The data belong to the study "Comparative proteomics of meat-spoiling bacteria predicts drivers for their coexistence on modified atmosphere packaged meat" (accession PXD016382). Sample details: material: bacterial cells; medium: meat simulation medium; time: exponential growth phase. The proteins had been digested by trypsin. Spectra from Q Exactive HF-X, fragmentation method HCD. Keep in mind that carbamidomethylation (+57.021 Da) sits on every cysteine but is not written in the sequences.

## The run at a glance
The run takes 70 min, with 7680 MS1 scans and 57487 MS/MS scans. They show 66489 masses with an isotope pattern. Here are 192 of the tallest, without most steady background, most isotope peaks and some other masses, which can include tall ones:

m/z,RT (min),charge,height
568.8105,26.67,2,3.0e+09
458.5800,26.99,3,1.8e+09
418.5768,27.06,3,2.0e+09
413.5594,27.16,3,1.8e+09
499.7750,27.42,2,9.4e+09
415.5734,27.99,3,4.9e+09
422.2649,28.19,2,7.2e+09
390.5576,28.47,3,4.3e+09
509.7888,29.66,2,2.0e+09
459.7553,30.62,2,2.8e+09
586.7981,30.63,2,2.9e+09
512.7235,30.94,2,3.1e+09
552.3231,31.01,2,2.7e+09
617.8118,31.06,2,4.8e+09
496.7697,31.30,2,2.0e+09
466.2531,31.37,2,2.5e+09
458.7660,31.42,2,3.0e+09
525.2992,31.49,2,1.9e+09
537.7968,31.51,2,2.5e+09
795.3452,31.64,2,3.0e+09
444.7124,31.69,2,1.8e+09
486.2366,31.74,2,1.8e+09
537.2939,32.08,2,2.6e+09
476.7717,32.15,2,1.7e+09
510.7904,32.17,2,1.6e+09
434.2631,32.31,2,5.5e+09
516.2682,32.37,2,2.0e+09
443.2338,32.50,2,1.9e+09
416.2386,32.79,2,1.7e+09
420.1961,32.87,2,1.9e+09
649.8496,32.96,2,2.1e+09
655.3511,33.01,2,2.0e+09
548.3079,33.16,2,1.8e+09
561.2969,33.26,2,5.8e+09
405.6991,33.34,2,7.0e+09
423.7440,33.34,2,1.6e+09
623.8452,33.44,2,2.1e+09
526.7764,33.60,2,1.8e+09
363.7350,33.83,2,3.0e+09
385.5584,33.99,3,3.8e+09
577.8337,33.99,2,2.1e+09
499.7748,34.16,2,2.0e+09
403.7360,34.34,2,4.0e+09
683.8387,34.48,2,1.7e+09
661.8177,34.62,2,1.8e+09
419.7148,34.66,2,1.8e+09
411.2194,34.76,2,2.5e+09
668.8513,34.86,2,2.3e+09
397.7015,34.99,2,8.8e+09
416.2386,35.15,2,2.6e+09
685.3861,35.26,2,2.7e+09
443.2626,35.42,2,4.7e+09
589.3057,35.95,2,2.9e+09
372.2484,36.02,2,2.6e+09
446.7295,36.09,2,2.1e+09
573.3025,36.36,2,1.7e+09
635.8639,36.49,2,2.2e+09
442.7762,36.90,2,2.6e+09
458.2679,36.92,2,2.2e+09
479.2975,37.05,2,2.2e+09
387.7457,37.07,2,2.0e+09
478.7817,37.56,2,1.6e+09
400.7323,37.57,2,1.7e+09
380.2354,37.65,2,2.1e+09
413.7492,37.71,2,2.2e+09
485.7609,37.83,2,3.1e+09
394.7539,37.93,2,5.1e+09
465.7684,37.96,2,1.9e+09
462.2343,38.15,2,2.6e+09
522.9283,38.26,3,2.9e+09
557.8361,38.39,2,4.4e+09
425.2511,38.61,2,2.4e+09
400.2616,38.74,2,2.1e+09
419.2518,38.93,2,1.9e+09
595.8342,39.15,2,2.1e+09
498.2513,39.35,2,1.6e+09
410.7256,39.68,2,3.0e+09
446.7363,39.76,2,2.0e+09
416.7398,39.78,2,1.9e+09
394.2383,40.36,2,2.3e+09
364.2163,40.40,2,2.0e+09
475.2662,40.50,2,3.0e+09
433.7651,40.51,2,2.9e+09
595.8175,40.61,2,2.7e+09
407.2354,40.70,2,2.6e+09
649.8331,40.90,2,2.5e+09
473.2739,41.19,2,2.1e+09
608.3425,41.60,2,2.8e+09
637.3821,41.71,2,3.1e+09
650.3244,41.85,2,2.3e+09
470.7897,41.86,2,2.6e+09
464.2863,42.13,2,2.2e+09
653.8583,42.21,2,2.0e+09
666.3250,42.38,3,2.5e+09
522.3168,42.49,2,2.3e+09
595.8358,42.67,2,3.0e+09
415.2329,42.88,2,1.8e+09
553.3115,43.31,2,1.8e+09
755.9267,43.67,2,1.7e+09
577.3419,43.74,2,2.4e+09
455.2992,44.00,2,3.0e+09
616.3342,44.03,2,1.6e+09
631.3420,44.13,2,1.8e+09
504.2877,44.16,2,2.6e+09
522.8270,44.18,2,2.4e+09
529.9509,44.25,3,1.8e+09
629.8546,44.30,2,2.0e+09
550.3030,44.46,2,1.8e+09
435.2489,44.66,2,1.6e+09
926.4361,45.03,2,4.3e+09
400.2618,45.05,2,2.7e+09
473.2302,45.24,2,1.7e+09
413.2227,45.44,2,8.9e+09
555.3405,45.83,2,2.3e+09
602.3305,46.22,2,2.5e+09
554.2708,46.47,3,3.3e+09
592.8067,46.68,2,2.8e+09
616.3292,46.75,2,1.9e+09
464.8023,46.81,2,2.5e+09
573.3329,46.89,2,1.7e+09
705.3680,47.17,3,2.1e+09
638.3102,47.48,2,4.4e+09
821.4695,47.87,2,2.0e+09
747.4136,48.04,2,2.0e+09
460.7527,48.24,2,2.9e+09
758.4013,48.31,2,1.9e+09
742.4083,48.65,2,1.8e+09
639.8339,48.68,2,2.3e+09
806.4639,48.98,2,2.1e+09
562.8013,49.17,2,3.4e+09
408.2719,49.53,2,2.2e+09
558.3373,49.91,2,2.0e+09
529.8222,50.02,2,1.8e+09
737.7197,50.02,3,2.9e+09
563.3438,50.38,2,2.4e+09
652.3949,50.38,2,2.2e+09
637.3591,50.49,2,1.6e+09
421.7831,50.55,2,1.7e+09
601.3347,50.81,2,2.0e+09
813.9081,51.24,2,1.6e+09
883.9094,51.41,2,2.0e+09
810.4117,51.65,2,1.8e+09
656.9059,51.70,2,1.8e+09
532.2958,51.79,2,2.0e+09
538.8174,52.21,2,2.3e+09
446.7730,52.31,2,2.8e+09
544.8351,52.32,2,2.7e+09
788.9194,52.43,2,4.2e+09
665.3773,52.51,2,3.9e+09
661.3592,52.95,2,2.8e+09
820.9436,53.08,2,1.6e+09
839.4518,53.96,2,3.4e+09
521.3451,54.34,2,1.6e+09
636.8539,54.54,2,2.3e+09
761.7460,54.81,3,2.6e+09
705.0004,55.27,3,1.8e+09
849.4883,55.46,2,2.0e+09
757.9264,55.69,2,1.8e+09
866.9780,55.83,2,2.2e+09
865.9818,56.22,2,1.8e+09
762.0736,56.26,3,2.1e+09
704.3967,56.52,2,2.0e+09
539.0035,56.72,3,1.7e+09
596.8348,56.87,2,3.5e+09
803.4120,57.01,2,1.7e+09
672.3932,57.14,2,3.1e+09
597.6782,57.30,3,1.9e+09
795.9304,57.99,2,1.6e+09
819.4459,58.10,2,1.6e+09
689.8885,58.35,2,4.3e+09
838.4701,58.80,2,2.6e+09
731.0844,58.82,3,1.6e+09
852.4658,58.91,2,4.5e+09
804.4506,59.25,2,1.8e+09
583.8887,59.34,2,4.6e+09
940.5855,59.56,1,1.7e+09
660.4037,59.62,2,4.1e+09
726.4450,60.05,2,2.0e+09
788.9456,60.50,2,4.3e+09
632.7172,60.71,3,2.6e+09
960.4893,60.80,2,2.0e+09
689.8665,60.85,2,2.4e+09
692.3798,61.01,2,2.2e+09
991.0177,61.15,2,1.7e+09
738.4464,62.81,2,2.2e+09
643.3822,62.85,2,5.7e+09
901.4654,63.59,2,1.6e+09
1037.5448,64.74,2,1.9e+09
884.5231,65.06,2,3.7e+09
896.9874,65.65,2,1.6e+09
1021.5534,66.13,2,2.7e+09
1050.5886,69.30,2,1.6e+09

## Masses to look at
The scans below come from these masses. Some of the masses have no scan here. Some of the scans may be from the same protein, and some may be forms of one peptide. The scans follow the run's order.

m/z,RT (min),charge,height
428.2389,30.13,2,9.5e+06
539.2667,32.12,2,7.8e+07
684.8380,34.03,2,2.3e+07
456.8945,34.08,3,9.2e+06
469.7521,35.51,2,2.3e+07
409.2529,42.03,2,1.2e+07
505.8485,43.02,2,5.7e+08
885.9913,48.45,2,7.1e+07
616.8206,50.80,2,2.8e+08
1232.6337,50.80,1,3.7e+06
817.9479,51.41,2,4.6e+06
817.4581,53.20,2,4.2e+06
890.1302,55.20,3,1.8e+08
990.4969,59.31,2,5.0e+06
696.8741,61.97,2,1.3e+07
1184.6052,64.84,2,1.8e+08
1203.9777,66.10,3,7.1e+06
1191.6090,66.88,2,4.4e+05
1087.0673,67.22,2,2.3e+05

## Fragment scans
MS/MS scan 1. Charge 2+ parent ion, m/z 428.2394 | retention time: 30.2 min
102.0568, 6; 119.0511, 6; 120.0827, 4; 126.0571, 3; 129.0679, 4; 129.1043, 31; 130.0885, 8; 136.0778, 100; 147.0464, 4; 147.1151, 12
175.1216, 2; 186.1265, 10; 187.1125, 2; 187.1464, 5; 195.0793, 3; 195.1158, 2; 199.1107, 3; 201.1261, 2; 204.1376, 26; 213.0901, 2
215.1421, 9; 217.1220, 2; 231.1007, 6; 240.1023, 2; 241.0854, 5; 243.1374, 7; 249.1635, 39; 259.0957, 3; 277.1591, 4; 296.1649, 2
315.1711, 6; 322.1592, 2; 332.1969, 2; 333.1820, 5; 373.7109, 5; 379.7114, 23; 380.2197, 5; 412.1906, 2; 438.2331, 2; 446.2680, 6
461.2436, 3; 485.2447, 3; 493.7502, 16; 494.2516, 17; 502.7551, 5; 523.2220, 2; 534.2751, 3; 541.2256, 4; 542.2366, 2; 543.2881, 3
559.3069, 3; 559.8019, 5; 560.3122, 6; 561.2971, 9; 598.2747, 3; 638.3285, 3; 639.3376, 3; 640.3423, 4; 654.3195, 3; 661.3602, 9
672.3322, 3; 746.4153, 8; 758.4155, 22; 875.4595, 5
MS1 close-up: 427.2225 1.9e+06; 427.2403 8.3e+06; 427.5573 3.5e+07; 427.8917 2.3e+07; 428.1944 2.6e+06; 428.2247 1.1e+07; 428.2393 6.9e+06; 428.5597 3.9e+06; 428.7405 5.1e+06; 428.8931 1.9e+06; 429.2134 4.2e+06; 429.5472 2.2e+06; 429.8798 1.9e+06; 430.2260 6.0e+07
Labelled peaks:
147.12: y1 +K
332.20: y3 +NA
461.24: y4 +E
560.31: y5 +V
661.36: y6 +T
758.42: y7 +P
379.71: y7^2
195.12: b2 +PP
296.16: b3 +T
638.33: b6 +VEN
129.10: y1-H2O
130.09: y1-NH3
201.13: y2-NH3
315.17: y3-NH3
543.29: y5-NH3
102.06: imm E
Shortlist:
#1 PPTVENAK, probability 99%
Protein: DNA-directed RNA polymerase subunit beta (rpoB, A0A1D2JV75)

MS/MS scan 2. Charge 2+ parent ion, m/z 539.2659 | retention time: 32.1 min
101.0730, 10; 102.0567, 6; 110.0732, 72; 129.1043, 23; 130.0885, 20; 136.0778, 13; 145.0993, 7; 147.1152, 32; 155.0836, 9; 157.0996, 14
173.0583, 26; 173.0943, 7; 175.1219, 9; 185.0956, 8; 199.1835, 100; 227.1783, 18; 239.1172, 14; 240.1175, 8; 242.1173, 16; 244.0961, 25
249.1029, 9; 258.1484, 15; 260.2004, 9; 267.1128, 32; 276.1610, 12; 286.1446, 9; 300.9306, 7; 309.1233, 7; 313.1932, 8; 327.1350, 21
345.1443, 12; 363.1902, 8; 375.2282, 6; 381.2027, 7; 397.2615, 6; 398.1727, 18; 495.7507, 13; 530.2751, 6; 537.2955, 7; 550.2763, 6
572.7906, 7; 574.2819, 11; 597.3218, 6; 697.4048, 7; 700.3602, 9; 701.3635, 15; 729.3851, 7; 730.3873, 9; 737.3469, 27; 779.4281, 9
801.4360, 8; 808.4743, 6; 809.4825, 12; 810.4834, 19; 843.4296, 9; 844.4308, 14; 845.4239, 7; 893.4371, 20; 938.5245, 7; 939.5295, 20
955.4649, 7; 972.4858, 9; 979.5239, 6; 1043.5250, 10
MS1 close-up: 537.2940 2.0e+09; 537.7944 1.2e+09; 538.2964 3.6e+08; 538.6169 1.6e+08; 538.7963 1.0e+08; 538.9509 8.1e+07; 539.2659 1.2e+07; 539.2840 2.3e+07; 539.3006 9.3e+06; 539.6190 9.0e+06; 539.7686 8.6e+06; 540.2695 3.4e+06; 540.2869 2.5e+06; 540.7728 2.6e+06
Labelled peaks:
175.12: y1 +R
574.28: y4 +FHD
737.35: y5 +Y
893.44: y7 +GV
495.75: y8^2 +P
185.10: b2 +SP
242.12: b3 +G
972.49: y8-H2O
157.10: a2
110.07: imm H
136.08: imm Y
Shortlist:
#1 SPGVYFHDR, probability 99%
Protein: DNA-directed RNA polymerase subunit beta (rpoB, A0A1D2JV75)

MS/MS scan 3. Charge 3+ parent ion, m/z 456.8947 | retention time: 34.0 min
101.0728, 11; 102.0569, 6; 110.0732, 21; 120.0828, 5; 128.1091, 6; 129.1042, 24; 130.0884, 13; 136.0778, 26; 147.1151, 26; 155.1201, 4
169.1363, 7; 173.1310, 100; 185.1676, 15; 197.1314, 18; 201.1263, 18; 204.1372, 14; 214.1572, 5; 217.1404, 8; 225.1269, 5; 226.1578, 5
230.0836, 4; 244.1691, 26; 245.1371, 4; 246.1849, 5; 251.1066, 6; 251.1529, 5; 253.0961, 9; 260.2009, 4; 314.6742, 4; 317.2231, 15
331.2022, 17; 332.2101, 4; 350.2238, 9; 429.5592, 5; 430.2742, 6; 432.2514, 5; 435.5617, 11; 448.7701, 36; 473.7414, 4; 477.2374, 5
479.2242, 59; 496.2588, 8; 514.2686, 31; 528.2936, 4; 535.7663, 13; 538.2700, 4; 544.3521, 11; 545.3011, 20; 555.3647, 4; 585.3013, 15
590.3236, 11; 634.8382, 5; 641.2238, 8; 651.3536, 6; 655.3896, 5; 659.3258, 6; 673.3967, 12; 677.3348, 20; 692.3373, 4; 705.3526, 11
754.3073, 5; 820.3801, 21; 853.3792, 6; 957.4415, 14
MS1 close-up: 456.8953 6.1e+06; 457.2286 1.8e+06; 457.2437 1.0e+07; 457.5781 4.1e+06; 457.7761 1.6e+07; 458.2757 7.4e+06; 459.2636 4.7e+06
Labelled peaks:
147.12: y1 +K
244.17: y2 +P
331.20: y3 +S
430.27: y4 +V
545.30: y5 +D
692.34: y6 +M[+15.9949]
514.27: b4
677.33: b5 +Y
129.10: y1-H2O
130.09: y1-NH3
226.16: y2-H2O
496.26: b4-H2O
659.33: b5-H2O
102.06: a1
435.56: precursor-CH4SO^3
136.08: imm Y
Shortlist:
#1 ERLDYM[+15.9949]DVSPK, probability 99%
Protein: DNA-directed RNA polymerase subunit beta (rpoB, A0A1D2JV75)

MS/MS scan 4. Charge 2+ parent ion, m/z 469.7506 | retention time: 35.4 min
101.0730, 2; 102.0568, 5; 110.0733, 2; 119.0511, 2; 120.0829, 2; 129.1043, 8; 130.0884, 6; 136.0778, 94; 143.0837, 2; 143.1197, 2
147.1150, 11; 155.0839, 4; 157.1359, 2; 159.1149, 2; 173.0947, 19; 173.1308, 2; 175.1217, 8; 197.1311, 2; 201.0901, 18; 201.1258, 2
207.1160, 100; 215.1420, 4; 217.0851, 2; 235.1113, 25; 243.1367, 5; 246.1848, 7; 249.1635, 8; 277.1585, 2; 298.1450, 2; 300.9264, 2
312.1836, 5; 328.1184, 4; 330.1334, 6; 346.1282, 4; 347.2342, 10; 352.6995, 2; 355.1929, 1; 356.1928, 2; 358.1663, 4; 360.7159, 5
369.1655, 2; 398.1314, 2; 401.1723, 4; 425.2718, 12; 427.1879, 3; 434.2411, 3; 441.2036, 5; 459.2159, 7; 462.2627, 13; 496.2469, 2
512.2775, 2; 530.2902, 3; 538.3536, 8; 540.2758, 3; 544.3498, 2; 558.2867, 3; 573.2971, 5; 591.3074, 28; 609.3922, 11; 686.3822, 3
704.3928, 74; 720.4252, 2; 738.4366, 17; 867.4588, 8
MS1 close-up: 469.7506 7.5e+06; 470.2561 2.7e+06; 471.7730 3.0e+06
Labelled peaks:
147.12: y1 +K
246.18: y2 +V
347.23: y3 +T
462.26: y4 +D
591.31: y5 +E
704.39: y6 +L
352.70: y6^2
867.46: y7 +Y
235.11: b2 +AY
129.10: y1-H2O
130.09: y1-NH3
573.30: y5-H2O
686.38: y6-H2O
207.12: a2
173.13: internal TV-CO
201.13: internal TV
215.14: internal LE-CO
217.09: internal DT
243.14: internal LE
249.16: internal YL-CO
277.16: internal YL
328.12: internal EDT-H2O
346.13: internal EDT
358.17: internal LED
459.22: internal LEDT
102.06: imm E
136.08: imm Y
Shortlist:
#1 AYLEDTVK, probability 99%
Protein: DNA-directed RNA polymerase subunit beta (rpoB, A0A1D2JV75)

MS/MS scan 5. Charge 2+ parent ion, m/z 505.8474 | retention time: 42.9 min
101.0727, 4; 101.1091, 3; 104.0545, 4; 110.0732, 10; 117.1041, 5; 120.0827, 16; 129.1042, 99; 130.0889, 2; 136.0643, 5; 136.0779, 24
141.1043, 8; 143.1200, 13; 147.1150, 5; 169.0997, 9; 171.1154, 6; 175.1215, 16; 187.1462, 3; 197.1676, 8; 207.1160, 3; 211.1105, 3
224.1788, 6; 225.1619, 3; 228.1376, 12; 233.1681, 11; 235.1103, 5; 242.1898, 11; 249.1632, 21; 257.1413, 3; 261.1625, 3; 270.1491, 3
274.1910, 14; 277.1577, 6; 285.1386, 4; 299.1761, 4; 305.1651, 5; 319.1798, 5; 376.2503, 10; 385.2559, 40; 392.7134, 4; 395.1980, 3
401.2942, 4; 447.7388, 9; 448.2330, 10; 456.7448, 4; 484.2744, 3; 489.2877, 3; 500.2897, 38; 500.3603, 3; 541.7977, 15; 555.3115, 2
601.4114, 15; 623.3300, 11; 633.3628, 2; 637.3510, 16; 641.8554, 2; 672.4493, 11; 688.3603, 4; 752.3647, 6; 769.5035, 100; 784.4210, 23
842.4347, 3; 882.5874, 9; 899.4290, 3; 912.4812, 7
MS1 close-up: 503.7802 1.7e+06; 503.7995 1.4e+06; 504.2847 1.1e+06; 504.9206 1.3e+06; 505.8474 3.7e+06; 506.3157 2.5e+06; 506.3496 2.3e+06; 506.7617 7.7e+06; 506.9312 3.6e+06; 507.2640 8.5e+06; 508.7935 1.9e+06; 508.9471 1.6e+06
Labelled peaks:
175.12: y1 +R
401.29: y3 +LL
500.36: y4 +V
601.41: y5 +T
672.45: y6 +A
769.50: y7 +P
385.26: y7^2
882.59: y8 +L
242.19: b2 +KL
376.25: y7-H2O^2
224.18: b2-H2O
225.16: b2-NH3
101.11: a1
270.15: internal PAT
Shortlist:
#1 KLPATVLLR, probability 99%
Protein: DNA-directed RNA polymerase subunit beta (rpoB, A0A1D2JV75)

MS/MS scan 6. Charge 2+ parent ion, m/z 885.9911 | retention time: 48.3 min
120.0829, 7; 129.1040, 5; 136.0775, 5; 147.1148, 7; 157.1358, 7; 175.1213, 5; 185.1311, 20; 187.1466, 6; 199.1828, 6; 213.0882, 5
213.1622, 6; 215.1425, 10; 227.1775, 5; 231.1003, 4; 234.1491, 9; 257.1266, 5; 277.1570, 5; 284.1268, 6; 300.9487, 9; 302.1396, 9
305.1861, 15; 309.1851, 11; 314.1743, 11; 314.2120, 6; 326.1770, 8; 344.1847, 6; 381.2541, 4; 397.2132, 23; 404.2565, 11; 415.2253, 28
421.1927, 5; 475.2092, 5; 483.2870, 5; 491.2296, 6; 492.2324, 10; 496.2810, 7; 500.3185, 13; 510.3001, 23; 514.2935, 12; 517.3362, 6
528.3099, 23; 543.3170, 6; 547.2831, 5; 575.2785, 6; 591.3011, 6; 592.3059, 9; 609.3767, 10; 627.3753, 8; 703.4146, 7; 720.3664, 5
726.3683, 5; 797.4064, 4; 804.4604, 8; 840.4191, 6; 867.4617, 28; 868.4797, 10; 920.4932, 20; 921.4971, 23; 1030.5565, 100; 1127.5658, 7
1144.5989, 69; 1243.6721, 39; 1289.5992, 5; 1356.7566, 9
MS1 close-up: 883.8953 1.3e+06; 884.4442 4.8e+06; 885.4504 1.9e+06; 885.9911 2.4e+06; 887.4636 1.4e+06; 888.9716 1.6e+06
Labelled peaks:
147.11: y1 +K
234.15: y2 +S
305.19: y3 +A
404.26: y4 +V
703.41: y7 +GEI
804.46: y8 +T
1030.56: y10 +PE
1144.60: y11 +N
1243.67: y12 +V
1356.76: y13 +L
185.13: b2 +LA
314.17: b3 +E
415.23: b4 +T
528.31: b5 +L
627.38: b6 +V
129.10: y1-H2O
500.32: y5-NH3
1127.57: y11-NH3
397.21: b4-H2O
510.30: b5-H2O
157.14: a2
187.15: internal TL-CO
213.09: internal ET-H2O
213.16: internal LV
215.14: internal TL
231.10: internal ET
284.13: internal AET-H2O
302.14: internal AET
314.21: internal TLV
326.18: internal ETL-H2O
344.18: internal ETL
Shortlist:
#1 LAETLVNPETGEIVASK, probability 99%
Protein: DNA-directed RNA polymerase subunit beta (rpoB, A0A1D2JV75)

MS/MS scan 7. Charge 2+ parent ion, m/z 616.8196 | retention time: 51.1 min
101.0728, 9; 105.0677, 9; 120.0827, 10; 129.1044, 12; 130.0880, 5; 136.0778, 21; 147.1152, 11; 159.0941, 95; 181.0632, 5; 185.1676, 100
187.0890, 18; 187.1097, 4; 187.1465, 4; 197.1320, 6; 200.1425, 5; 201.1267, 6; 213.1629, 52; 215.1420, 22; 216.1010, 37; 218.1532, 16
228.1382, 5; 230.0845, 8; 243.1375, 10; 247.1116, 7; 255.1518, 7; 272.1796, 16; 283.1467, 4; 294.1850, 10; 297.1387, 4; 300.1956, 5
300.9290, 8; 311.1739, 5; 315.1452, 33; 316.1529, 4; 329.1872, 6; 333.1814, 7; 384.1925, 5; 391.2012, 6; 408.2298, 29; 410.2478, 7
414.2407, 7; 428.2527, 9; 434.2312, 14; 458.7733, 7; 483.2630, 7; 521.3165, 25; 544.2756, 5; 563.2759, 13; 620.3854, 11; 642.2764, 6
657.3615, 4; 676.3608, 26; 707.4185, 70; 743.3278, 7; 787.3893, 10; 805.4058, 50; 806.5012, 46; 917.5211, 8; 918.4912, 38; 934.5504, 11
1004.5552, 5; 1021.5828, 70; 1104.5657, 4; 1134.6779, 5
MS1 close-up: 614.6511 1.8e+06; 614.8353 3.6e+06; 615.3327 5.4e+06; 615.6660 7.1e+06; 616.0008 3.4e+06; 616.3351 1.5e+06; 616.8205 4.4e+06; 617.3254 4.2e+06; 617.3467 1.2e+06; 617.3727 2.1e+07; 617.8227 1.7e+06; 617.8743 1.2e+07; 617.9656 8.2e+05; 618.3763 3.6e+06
Labelled peaks:
147.12: y1 +K
218.15: y2 +A
333.18: y3 +D
434.23: y4 +T
563.28: y5 +E
676.36: y6 +L
805.41: y7 +E
918.49: y8 +L
1104.57: y9 +W
129.10: y1-H2O
130.09: y1-NH3
200.14: y2-H2O
201.13: y2-NH3
316.15: y3-NH3
787.39: y7-H2O
544.28: y9-NH3^2
297.14: b3-H2O
101.07: a2
159.09: imm W
Shortlist:
#1 GAWLELETDAK, probability 99%
Protein: DNA-directed RNA polymerase subunit beta (rpoB, A0A1D2JV75)
Probably co-isolated: VLSQVSVINFK, charge 2, m/z 617.37; its peaks: b2 213.16, y2 294.19, b3 300.20, y3 408.23, y4 521.32, y5 620.39, y6 707.42, y8 934.55, y9 1021.58

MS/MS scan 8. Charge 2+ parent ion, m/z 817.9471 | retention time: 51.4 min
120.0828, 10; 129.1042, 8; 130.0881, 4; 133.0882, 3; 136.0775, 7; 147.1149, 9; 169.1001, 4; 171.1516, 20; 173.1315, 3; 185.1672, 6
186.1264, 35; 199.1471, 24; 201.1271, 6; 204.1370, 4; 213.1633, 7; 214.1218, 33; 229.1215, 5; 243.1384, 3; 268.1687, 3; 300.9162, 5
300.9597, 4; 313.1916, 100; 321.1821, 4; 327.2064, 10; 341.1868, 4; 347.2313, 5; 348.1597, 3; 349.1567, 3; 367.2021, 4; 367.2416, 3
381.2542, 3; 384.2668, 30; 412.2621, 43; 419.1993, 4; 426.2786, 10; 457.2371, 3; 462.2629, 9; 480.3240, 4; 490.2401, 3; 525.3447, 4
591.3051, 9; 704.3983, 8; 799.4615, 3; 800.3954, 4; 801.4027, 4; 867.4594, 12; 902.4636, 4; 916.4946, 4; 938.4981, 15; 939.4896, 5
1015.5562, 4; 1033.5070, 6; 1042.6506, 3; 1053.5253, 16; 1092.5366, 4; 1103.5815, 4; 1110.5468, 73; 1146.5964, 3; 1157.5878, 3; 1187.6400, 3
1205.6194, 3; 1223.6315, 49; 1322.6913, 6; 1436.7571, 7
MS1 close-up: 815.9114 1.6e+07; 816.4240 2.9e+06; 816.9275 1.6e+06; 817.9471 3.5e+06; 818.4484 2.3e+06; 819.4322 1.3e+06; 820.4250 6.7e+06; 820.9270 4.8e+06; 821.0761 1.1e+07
Compared with scan 4, the neutral mass is about 696.39 Da heavier. Shared peaks include scan 4's y1, y3, y4, y5, y6 and y7.
Labelled peaks:
147.11: y1 +K
347.23: y3 +TV
462.26: y4 +D
591.31: y5 +E
704.40: y6 +L
867.46: y7 +Y
938.50: y8 +A
1053.53: y9 +N[+0.9840]
1110.55: y10 +G
1223.63: y11 +I
1322.69: y12 +V
1436.76: y13 +N
199.15: b2 +VV
313.19: b3 +N
412.26: b4 +V
525.34: b5 +I
129.10: y1-H2O
130.09: y1-NH3
1092.54: y10-H2O
1205.62: y11-H2O
171.15: a2
384.27: a4
173.13: internal TV-CO
185.17: internal VI-CO
186.13: internal VN-CO
201.13: internal TV
213.16: internal VI
214.12: internal VN
243.14: internal LE
327.21: internal NVI
426.28: internal VNVI
136.08: imm Y
Shortlist:
#1 VVNVIGN[+0.9840]AYLEDTVK, probability 99%
Protein: DNA-directed RNA polymerase subunit beta (rpoB, A0A1D2JV75)

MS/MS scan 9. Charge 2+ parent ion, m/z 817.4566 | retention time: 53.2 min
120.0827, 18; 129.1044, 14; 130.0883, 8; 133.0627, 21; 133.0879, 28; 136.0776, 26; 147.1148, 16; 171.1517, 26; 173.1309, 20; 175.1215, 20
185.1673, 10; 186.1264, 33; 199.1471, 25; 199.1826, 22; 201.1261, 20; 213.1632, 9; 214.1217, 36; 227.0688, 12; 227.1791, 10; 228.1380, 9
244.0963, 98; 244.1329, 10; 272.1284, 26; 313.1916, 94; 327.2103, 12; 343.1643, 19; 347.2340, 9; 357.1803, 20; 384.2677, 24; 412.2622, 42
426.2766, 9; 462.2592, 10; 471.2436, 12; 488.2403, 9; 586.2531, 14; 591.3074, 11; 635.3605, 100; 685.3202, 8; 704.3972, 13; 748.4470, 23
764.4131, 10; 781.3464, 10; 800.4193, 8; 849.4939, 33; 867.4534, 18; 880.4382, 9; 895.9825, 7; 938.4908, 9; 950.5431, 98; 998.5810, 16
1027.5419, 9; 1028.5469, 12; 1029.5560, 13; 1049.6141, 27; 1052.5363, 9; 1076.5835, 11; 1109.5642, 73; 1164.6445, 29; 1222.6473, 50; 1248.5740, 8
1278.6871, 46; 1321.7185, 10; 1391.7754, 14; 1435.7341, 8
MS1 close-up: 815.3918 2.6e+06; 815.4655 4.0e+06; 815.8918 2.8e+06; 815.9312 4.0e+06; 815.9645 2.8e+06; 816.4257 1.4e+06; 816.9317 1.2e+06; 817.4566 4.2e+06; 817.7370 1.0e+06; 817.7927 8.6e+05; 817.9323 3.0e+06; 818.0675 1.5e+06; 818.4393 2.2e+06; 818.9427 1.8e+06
Compared with scan 8, the neutral mass is about 0.98 Da lighter. Recurring here: that scan's b4, y1, y3, y4, y5, y6, y7 and y8. Shifted by that mass: that scan's y9 to 1052.54, y10 to 1109.56, y11 to 1222.65, y12 to 1321.72.
Labelled peaks:
147.11: y1 +K
347.23: y3 +TV
462.26: y4 +D
591.31: y5 +E
704.40: y6 +L
867.45: y7 +Y
938.49: y8 +A
1052.54: y9 +N
1109.56: y10 +G
1222.65: y11 +I
1321.72: y12 +V
199.15: b2 +VV
313.19: b3 +N
412.26: b4 +V
129.10: y1-H2O
130.09: y1-NH3
171.15: a2
384.27: a4
426.28: internal VNVI
136.08: imm Y
Shortlist:
#1 VVNVIGNAYLEDTVK, probability 99%
Protein: DNA-directed RNA polymerase subunit beta (rpoB, A0A1D2JV75)
Probably co-isolated: DQLNDVTTLPYSIR, charge 2, m/z 817.94; its peaks: y1 175.12, b2 244.10, b3 357.18, b5 586.25, y5 635.36, b6 685.32, y6 748.45, y7 849.49, y8 950.54, y9 1049.61, y10 1164.64, y11 1278.69, y12 1391.78

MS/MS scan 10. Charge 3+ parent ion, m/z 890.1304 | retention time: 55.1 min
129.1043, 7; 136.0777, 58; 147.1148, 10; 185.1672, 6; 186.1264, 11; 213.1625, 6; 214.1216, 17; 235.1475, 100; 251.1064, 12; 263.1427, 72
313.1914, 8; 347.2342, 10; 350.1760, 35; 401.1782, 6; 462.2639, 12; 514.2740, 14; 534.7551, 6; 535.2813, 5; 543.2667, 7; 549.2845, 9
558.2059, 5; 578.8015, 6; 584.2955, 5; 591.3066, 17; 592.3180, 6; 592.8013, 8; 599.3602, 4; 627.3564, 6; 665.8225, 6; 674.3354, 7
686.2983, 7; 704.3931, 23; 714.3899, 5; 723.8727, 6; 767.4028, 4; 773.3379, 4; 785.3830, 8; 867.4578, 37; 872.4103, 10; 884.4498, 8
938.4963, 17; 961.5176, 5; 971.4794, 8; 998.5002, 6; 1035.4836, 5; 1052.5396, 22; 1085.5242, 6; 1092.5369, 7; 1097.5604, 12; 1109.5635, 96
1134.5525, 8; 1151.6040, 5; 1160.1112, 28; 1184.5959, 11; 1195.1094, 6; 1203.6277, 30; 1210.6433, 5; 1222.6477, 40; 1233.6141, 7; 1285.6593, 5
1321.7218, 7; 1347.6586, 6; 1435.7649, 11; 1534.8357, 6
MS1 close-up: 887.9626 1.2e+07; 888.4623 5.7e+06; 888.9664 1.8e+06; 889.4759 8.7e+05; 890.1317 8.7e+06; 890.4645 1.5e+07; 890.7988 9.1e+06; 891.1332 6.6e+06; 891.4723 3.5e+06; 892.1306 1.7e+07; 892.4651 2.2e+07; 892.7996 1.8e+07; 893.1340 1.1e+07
Against scan 9, the neutral mass is about 1034.47 Da heavier. Recurring here: that scan's y5, y6, y7, y8, y9, y10, y11 and y12. Moved by the same mass: scan 9's b2 to 1233.61 (b11 here), b3 to 1347.66 (b12 here).
Labelled peaks:
147.11: y1 +K
347.23: y3 +TV
462.26: y4 +D
591.31: y5 +E
704.39: y6 +L
867.46: y7 +Y
938.50: y8 +A
1052.54: y9 +N
1109.56: y10 +G
1222.65: y11 +I
1321.72: y12 +V
1435.76: y13 +N
1534.84: y14 +V
1160.11: y21^2
1203.63: y22^2 +S
263.14: b2 +VY
350.18: b3 +S
1035.48: b9
1134.55: b10 +V
1233.61: b11 +V
1347.66: b12 +N
674.34: b12^2
723.87: b13^2 +V
129.10: y1-H2O
1092.54: y10-NH3
1195.11: y22-NH3^2
665.82: b12-NH3^2
235.15: a2
884.45: precursor-NH3^3
185.17: internal VI-CO
186.13: internal VN-CO
213.16: internal VI
214.12: internal VN
251.11: internal YS
313.19: internal VVN
136.08: imm Y
Shortlist:
#1 VYSPTDEDKVVNVIGNAYLEDTVK, probability 99%
Protein: DNA-directed RNA polymerase subunit beta (rpoB, A0A1D2JV75)

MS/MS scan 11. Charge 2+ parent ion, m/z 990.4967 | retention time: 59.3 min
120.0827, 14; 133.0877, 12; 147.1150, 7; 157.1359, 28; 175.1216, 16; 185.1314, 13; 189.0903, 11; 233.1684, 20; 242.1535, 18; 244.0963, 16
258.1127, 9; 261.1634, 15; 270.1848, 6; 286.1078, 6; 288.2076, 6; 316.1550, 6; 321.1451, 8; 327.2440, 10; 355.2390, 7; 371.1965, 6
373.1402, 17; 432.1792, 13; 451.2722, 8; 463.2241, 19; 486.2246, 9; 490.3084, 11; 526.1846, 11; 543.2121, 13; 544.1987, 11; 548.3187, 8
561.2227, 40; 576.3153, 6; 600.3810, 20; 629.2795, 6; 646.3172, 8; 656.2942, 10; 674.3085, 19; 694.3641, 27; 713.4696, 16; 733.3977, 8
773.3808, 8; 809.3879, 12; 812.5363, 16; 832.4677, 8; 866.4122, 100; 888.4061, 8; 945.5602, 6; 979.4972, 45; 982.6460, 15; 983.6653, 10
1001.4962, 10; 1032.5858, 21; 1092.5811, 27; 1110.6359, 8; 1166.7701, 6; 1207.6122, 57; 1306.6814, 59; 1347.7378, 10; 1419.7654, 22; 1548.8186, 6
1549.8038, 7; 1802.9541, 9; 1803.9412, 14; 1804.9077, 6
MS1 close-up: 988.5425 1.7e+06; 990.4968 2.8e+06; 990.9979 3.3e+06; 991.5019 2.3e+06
Labelled peaks:
175.12: y1 +R
288.21: y2 +L
451.27: y3 +Y
694.36: y5 +NE
809.39: y6 +D
866.41: y7 +G
979.50: y8 +I
1092.58: y9 +L
1207.61: y10 +D
1306.68: y11 +V
1419.77: y12 +I
1548.82: y13 +E
189.09: b2 +ST
432.18: b4 +DQ
561.22: b5 +E
674.31: b6 +I
773.38: b7 +V
888.41: b8 +D
1001.50: b9 +L
286.11: b3-H2O
543.21: b5-H2O
544.20: b5-NH3
656.29: b6-H2O
646.32: a6
244.10: internal DQ
258.11: internal QE
371.20: internal QEI
373.14: internal DQE
486.22: internal DQEI
Shortlist:
#1 STDQEIVDLIGDNEYLR, probability 99%
Protein: DNA-directed RNA polymerase subunit beta (rpoB, A0A1D2JV75)

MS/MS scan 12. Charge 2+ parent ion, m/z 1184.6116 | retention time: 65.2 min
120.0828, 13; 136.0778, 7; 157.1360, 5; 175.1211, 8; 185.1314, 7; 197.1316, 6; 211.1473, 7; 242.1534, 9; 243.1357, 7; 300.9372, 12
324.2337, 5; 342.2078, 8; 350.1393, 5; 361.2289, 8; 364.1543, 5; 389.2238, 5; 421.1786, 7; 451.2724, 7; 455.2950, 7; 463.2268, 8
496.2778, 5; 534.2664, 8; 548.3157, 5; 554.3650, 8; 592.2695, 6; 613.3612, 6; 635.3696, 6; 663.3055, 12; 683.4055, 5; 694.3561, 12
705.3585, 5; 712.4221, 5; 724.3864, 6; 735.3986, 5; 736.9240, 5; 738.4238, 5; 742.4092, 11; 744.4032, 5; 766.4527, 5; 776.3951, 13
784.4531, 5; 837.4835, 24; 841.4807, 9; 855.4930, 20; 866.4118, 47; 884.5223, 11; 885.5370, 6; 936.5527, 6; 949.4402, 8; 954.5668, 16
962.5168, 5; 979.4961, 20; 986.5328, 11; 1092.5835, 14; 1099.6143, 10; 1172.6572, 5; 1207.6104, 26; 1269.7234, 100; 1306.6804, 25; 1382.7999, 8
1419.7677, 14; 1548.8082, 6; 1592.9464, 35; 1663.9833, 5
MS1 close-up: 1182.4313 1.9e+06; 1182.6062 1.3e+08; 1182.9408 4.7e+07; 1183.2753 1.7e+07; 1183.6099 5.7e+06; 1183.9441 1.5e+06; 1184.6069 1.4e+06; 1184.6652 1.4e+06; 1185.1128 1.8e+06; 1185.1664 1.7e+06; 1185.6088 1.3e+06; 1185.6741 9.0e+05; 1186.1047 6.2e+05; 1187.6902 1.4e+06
Relative to scan 11, the neutral mass is about 388.23 Da heavier. Recurring here: scan 11's y5, y7, y8, y9, y10, y11, y12 and y13. Shifted by that mass: scan 11's b5 to 949.44 (b9 here).
Labelled peaks:
175.12: y1 +R
451.27: y3 +YL
694.36: y5 +NE
866.41: y7 +GD
979.50: y8 +I
1092.58: y9 +L
1207.61: y10 +D
1306.68: y11 +V
1419.77: y12 +I
1548.81: y13 +E
185.13: b2 +AL
242.15: b3 +G
389.22: b4 +F
949.44: b9
157.14: a2
361.23: a4
342.21: internal EIV
120.08: imm F
136.08: imm Y
Shortlist:
#1 ALGFSTDQEIVDLIGDNEYLR, probability 90%
Protein: DNA-directed RNA polymerase subunit beta (rpoB, A0A1D2JV75)

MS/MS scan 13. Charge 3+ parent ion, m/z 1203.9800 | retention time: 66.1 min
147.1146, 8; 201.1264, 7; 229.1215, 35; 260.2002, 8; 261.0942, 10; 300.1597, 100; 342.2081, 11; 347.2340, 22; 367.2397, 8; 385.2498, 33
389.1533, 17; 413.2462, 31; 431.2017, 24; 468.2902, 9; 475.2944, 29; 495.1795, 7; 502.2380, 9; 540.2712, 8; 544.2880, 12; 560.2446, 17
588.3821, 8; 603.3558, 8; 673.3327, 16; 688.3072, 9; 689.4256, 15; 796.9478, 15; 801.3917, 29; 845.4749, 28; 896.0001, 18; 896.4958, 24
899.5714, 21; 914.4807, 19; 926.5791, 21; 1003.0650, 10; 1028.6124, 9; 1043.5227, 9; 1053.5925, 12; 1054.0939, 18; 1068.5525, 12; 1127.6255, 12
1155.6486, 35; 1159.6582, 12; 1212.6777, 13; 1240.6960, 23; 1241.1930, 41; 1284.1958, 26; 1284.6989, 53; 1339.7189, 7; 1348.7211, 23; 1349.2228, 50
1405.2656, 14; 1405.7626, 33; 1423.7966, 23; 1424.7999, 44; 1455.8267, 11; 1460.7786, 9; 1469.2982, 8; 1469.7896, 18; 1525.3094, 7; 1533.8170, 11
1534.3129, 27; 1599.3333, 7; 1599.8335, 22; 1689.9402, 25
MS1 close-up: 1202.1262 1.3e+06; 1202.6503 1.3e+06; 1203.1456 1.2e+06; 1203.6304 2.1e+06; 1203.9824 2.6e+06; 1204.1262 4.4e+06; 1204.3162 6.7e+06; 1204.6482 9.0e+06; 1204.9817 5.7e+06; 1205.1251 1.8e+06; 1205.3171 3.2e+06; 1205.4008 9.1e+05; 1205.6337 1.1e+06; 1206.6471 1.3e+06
Labelled peaks:
147.11: y1 +K
260.20: y2 +I
347.23: y3 +S
475.29: y4 +Q
588.38: y5 +I
689.43: y6 +T
899.57: y8 +PI
1028.61: y9 +E
1455.83: y14
796.95: y15^2 +H
1689.94: y16 +P
845.47: y16^2
896.00: y17^2 +T
1003.07: y19^2 +TL
1053.59: y20^2 +T
1155.65: y22^2 +GF
1240.70: y24^2 +GL
1284.20: y25^2 +S
1348.72: y26^2 +E
1405.27: y27^2 +L
1469.30: y28^2 +Q
1533.82: y29^2 +E
1599.33: y30^2 +M
229.12: b2 +LD
300.16: b3 +A
413.25: b4 +I
544.29: b5 +M
673.33: b6 +E
801.39: b7 +Q
914.48: b8 +L
1043.52: b9 +E
1339.72: y26-H2O^2
1460.78: y28-NH3^2
1525.31: y29-NH3^2
201.13: a2
385.25: a4
261.09: internal ME
389.15: internal MEQ
431.20: internal DAIM
502.24: internal IMEQ
896.50: y17^2 isotope
1054.09: y20^2 isotope
1241.19: y24^2 isotope
1284.70: y25^2 isotope
1349.22: y26^2 isotope
1405.76: y27^2 isotope
1469.79: y28^2 isotope
1534.31: y29^2 isotope
1599.83: y30^2 isotope
Shortlist:
#1 LDAIMEQLESGLGFTTLTPHGGALEEPITIQSIK, probability 99%
Protein: DNA-directed RNA polymerase subunit beta (rpoB, A0A1D2JV75)
Probably co-isolated: DLLSEYDFPGDDIPIIQGSALK, charge 2, m/z 1203.63; its peaks: b3 342.21, y6 603.36, y9 926.58, y14 1423.80

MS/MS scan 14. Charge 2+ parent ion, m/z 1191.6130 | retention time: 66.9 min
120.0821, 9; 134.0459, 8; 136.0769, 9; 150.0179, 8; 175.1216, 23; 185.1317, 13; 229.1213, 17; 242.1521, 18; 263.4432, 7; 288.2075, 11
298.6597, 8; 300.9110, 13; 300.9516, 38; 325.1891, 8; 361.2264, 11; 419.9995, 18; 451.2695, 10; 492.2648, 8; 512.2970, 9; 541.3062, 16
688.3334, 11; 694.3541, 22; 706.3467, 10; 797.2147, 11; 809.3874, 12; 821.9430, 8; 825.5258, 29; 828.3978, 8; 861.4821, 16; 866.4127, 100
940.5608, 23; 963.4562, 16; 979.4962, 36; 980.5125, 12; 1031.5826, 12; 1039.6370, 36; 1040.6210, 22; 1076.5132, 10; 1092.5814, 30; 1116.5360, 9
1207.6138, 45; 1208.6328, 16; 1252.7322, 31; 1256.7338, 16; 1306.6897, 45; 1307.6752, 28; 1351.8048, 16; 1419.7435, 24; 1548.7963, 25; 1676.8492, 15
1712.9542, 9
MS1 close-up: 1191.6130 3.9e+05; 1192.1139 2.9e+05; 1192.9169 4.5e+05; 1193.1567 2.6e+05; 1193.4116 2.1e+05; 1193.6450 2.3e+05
Labelled peaks: nothing assigned
Shortlist: no peptide assigned

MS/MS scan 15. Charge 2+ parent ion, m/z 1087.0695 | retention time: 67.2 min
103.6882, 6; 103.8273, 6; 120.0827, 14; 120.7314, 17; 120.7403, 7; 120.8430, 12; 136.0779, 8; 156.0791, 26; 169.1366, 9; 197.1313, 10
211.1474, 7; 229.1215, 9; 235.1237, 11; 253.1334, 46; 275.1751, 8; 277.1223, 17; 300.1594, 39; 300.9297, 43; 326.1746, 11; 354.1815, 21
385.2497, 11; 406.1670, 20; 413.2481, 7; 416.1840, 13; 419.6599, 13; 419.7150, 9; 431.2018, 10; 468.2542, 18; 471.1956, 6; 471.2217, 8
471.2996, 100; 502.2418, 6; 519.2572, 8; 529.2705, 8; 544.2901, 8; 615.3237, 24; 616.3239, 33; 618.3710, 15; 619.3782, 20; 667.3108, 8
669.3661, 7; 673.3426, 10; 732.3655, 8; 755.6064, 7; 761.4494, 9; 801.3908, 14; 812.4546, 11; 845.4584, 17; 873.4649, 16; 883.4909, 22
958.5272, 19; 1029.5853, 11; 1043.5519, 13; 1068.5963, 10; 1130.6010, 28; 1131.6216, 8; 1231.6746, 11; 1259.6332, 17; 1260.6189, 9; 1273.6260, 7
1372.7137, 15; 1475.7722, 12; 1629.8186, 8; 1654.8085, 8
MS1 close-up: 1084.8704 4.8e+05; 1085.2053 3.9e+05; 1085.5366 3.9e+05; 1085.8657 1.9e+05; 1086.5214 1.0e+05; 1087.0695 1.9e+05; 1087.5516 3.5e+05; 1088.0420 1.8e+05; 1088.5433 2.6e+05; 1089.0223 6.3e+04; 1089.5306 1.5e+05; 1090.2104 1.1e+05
Against scan 13, the neutral mass is about 1436.79 Da lighter. Recurring here: that scan's b2, b3, b4, b5 and b7.
Labelled peaks:
156.08: y1 +H
253.13: y2 +P
354.18: y3 +T
669.37: y6 +TTL
873.46: y8 +GF
1130.60: y11 +SGL
1259.63: y12 +E
1629.82: y15 +EQL
229.12: b2 +LD
300.16: b3 +A
413.25: b4 +I
544.29: b5 +M
801.39: b7 +EQ
235.12: y2-H2O
385.25: a4
431.20: internal DAIM
502.24: internal IMEQ
120.08: imm F
Shortlist:
#1 LDAIMEQLESGLGFTTLTPH, probability 99%
Protein: DNA-directed RNA polymerase subunit beta (rpoB, A0A1D2JV75)

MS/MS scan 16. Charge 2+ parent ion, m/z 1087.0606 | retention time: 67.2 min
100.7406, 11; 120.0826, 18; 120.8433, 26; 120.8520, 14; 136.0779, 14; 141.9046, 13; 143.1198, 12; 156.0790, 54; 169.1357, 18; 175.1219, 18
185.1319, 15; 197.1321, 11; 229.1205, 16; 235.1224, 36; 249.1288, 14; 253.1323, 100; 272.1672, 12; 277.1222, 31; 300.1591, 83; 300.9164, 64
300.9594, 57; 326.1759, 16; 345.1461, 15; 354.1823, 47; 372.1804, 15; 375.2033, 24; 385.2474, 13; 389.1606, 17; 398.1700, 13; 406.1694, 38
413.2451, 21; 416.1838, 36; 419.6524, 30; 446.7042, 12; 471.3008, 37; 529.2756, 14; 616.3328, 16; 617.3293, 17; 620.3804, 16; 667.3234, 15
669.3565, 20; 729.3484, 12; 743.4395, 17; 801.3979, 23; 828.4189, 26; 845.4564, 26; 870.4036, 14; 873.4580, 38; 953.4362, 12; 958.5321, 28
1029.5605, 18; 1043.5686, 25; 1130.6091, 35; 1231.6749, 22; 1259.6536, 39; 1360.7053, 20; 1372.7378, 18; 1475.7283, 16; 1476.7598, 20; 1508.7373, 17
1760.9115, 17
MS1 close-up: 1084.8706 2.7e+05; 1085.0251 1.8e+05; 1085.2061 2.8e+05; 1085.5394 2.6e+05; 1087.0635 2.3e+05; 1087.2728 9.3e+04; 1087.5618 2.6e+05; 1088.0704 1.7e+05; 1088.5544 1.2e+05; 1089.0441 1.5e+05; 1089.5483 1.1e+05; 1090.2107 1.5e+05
Same precursor as scan 15 and at about the same time. The peaks in common include scan 15's b4, b7, y1, y2, y3, y8, y11 and y12.
Labelled peaks:
156.08: y1 +H
253.13: y2 +P
354.18: y3 +T
873.46: y8
1043.57: y10 +GL
1130.61: y11 +S
1259.65: y12 +E
1372.74: y13 +L
229.12: b2 +LD
300.16: b3 +A
413.25: b4 +I
801.40: b7 +MEQ
235.12: y2-H2O
272.17: a3
385.25: a4
120.08: imm F
Shortlist:
#1 LDAIMEQLESGLGFTTLTPH, probability 99%
Protein: DNA-directed RNA polymerase subunit beta (rpoB, A0A1D2JV75)

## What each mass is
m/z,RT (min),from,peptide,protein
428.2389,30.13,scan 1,PPTVENAK,rpoB
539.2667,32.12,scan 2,SPGVYFHDR,rpoB
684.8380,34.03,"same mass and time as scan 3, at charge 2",ERLDYM[+15.9949]DVSPK,rpoB
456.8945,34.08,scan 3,ERLDYM[+15.9949]DVSPK,rpoB
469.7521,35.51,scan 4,AYLEDTVK,rpoB
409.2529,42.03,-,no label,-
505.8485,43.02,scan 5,KLPATVLLR,rpoB
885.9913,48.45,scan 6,LAETLVNPETGEIVASK,rpoB
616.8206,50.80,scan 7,GAWLELETDAK,rpoB
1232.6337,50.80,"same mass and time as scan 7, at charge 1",GAWLELETDAK,rpoB
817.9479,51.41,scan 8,VVNVIGN[+0.9840]AYLEDTVK,rpoB
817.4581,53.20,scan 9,VVNVIGNAYLEDTVK,rpoB
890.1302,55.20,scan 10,VYSPTDEDKVVNVIGNAYLEDTVK,rpoB
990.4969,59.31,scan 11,STDQEIVDLIGDNEYLR,rpoB
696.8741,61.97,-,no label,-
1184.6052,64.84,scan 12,ALGFSTDQEIVDLIGDNEYLR,rpoB
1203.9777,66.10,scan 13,LDAIMEQLESGLGFTTLTPHGGALEEPITIQSIK,rpoB
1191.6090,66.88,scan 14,no label,-
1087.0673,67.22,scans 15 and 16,LDAIMEQLESGLGFTTLTPH,rpoB

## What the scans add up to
- Scans 1, 2, 3, 4, 5, 6, 7, 8, 9, 10, 11, 12, 13, 15 and 16: 13 peptides of DNA-directed RNA polymerase subunit beta (rpoB, A0A1D2JV75). These scans cover residues 141-149, 167-177, 189-218, 245-252, 290-306, 315-372 and 604-614 of its 1186 residues.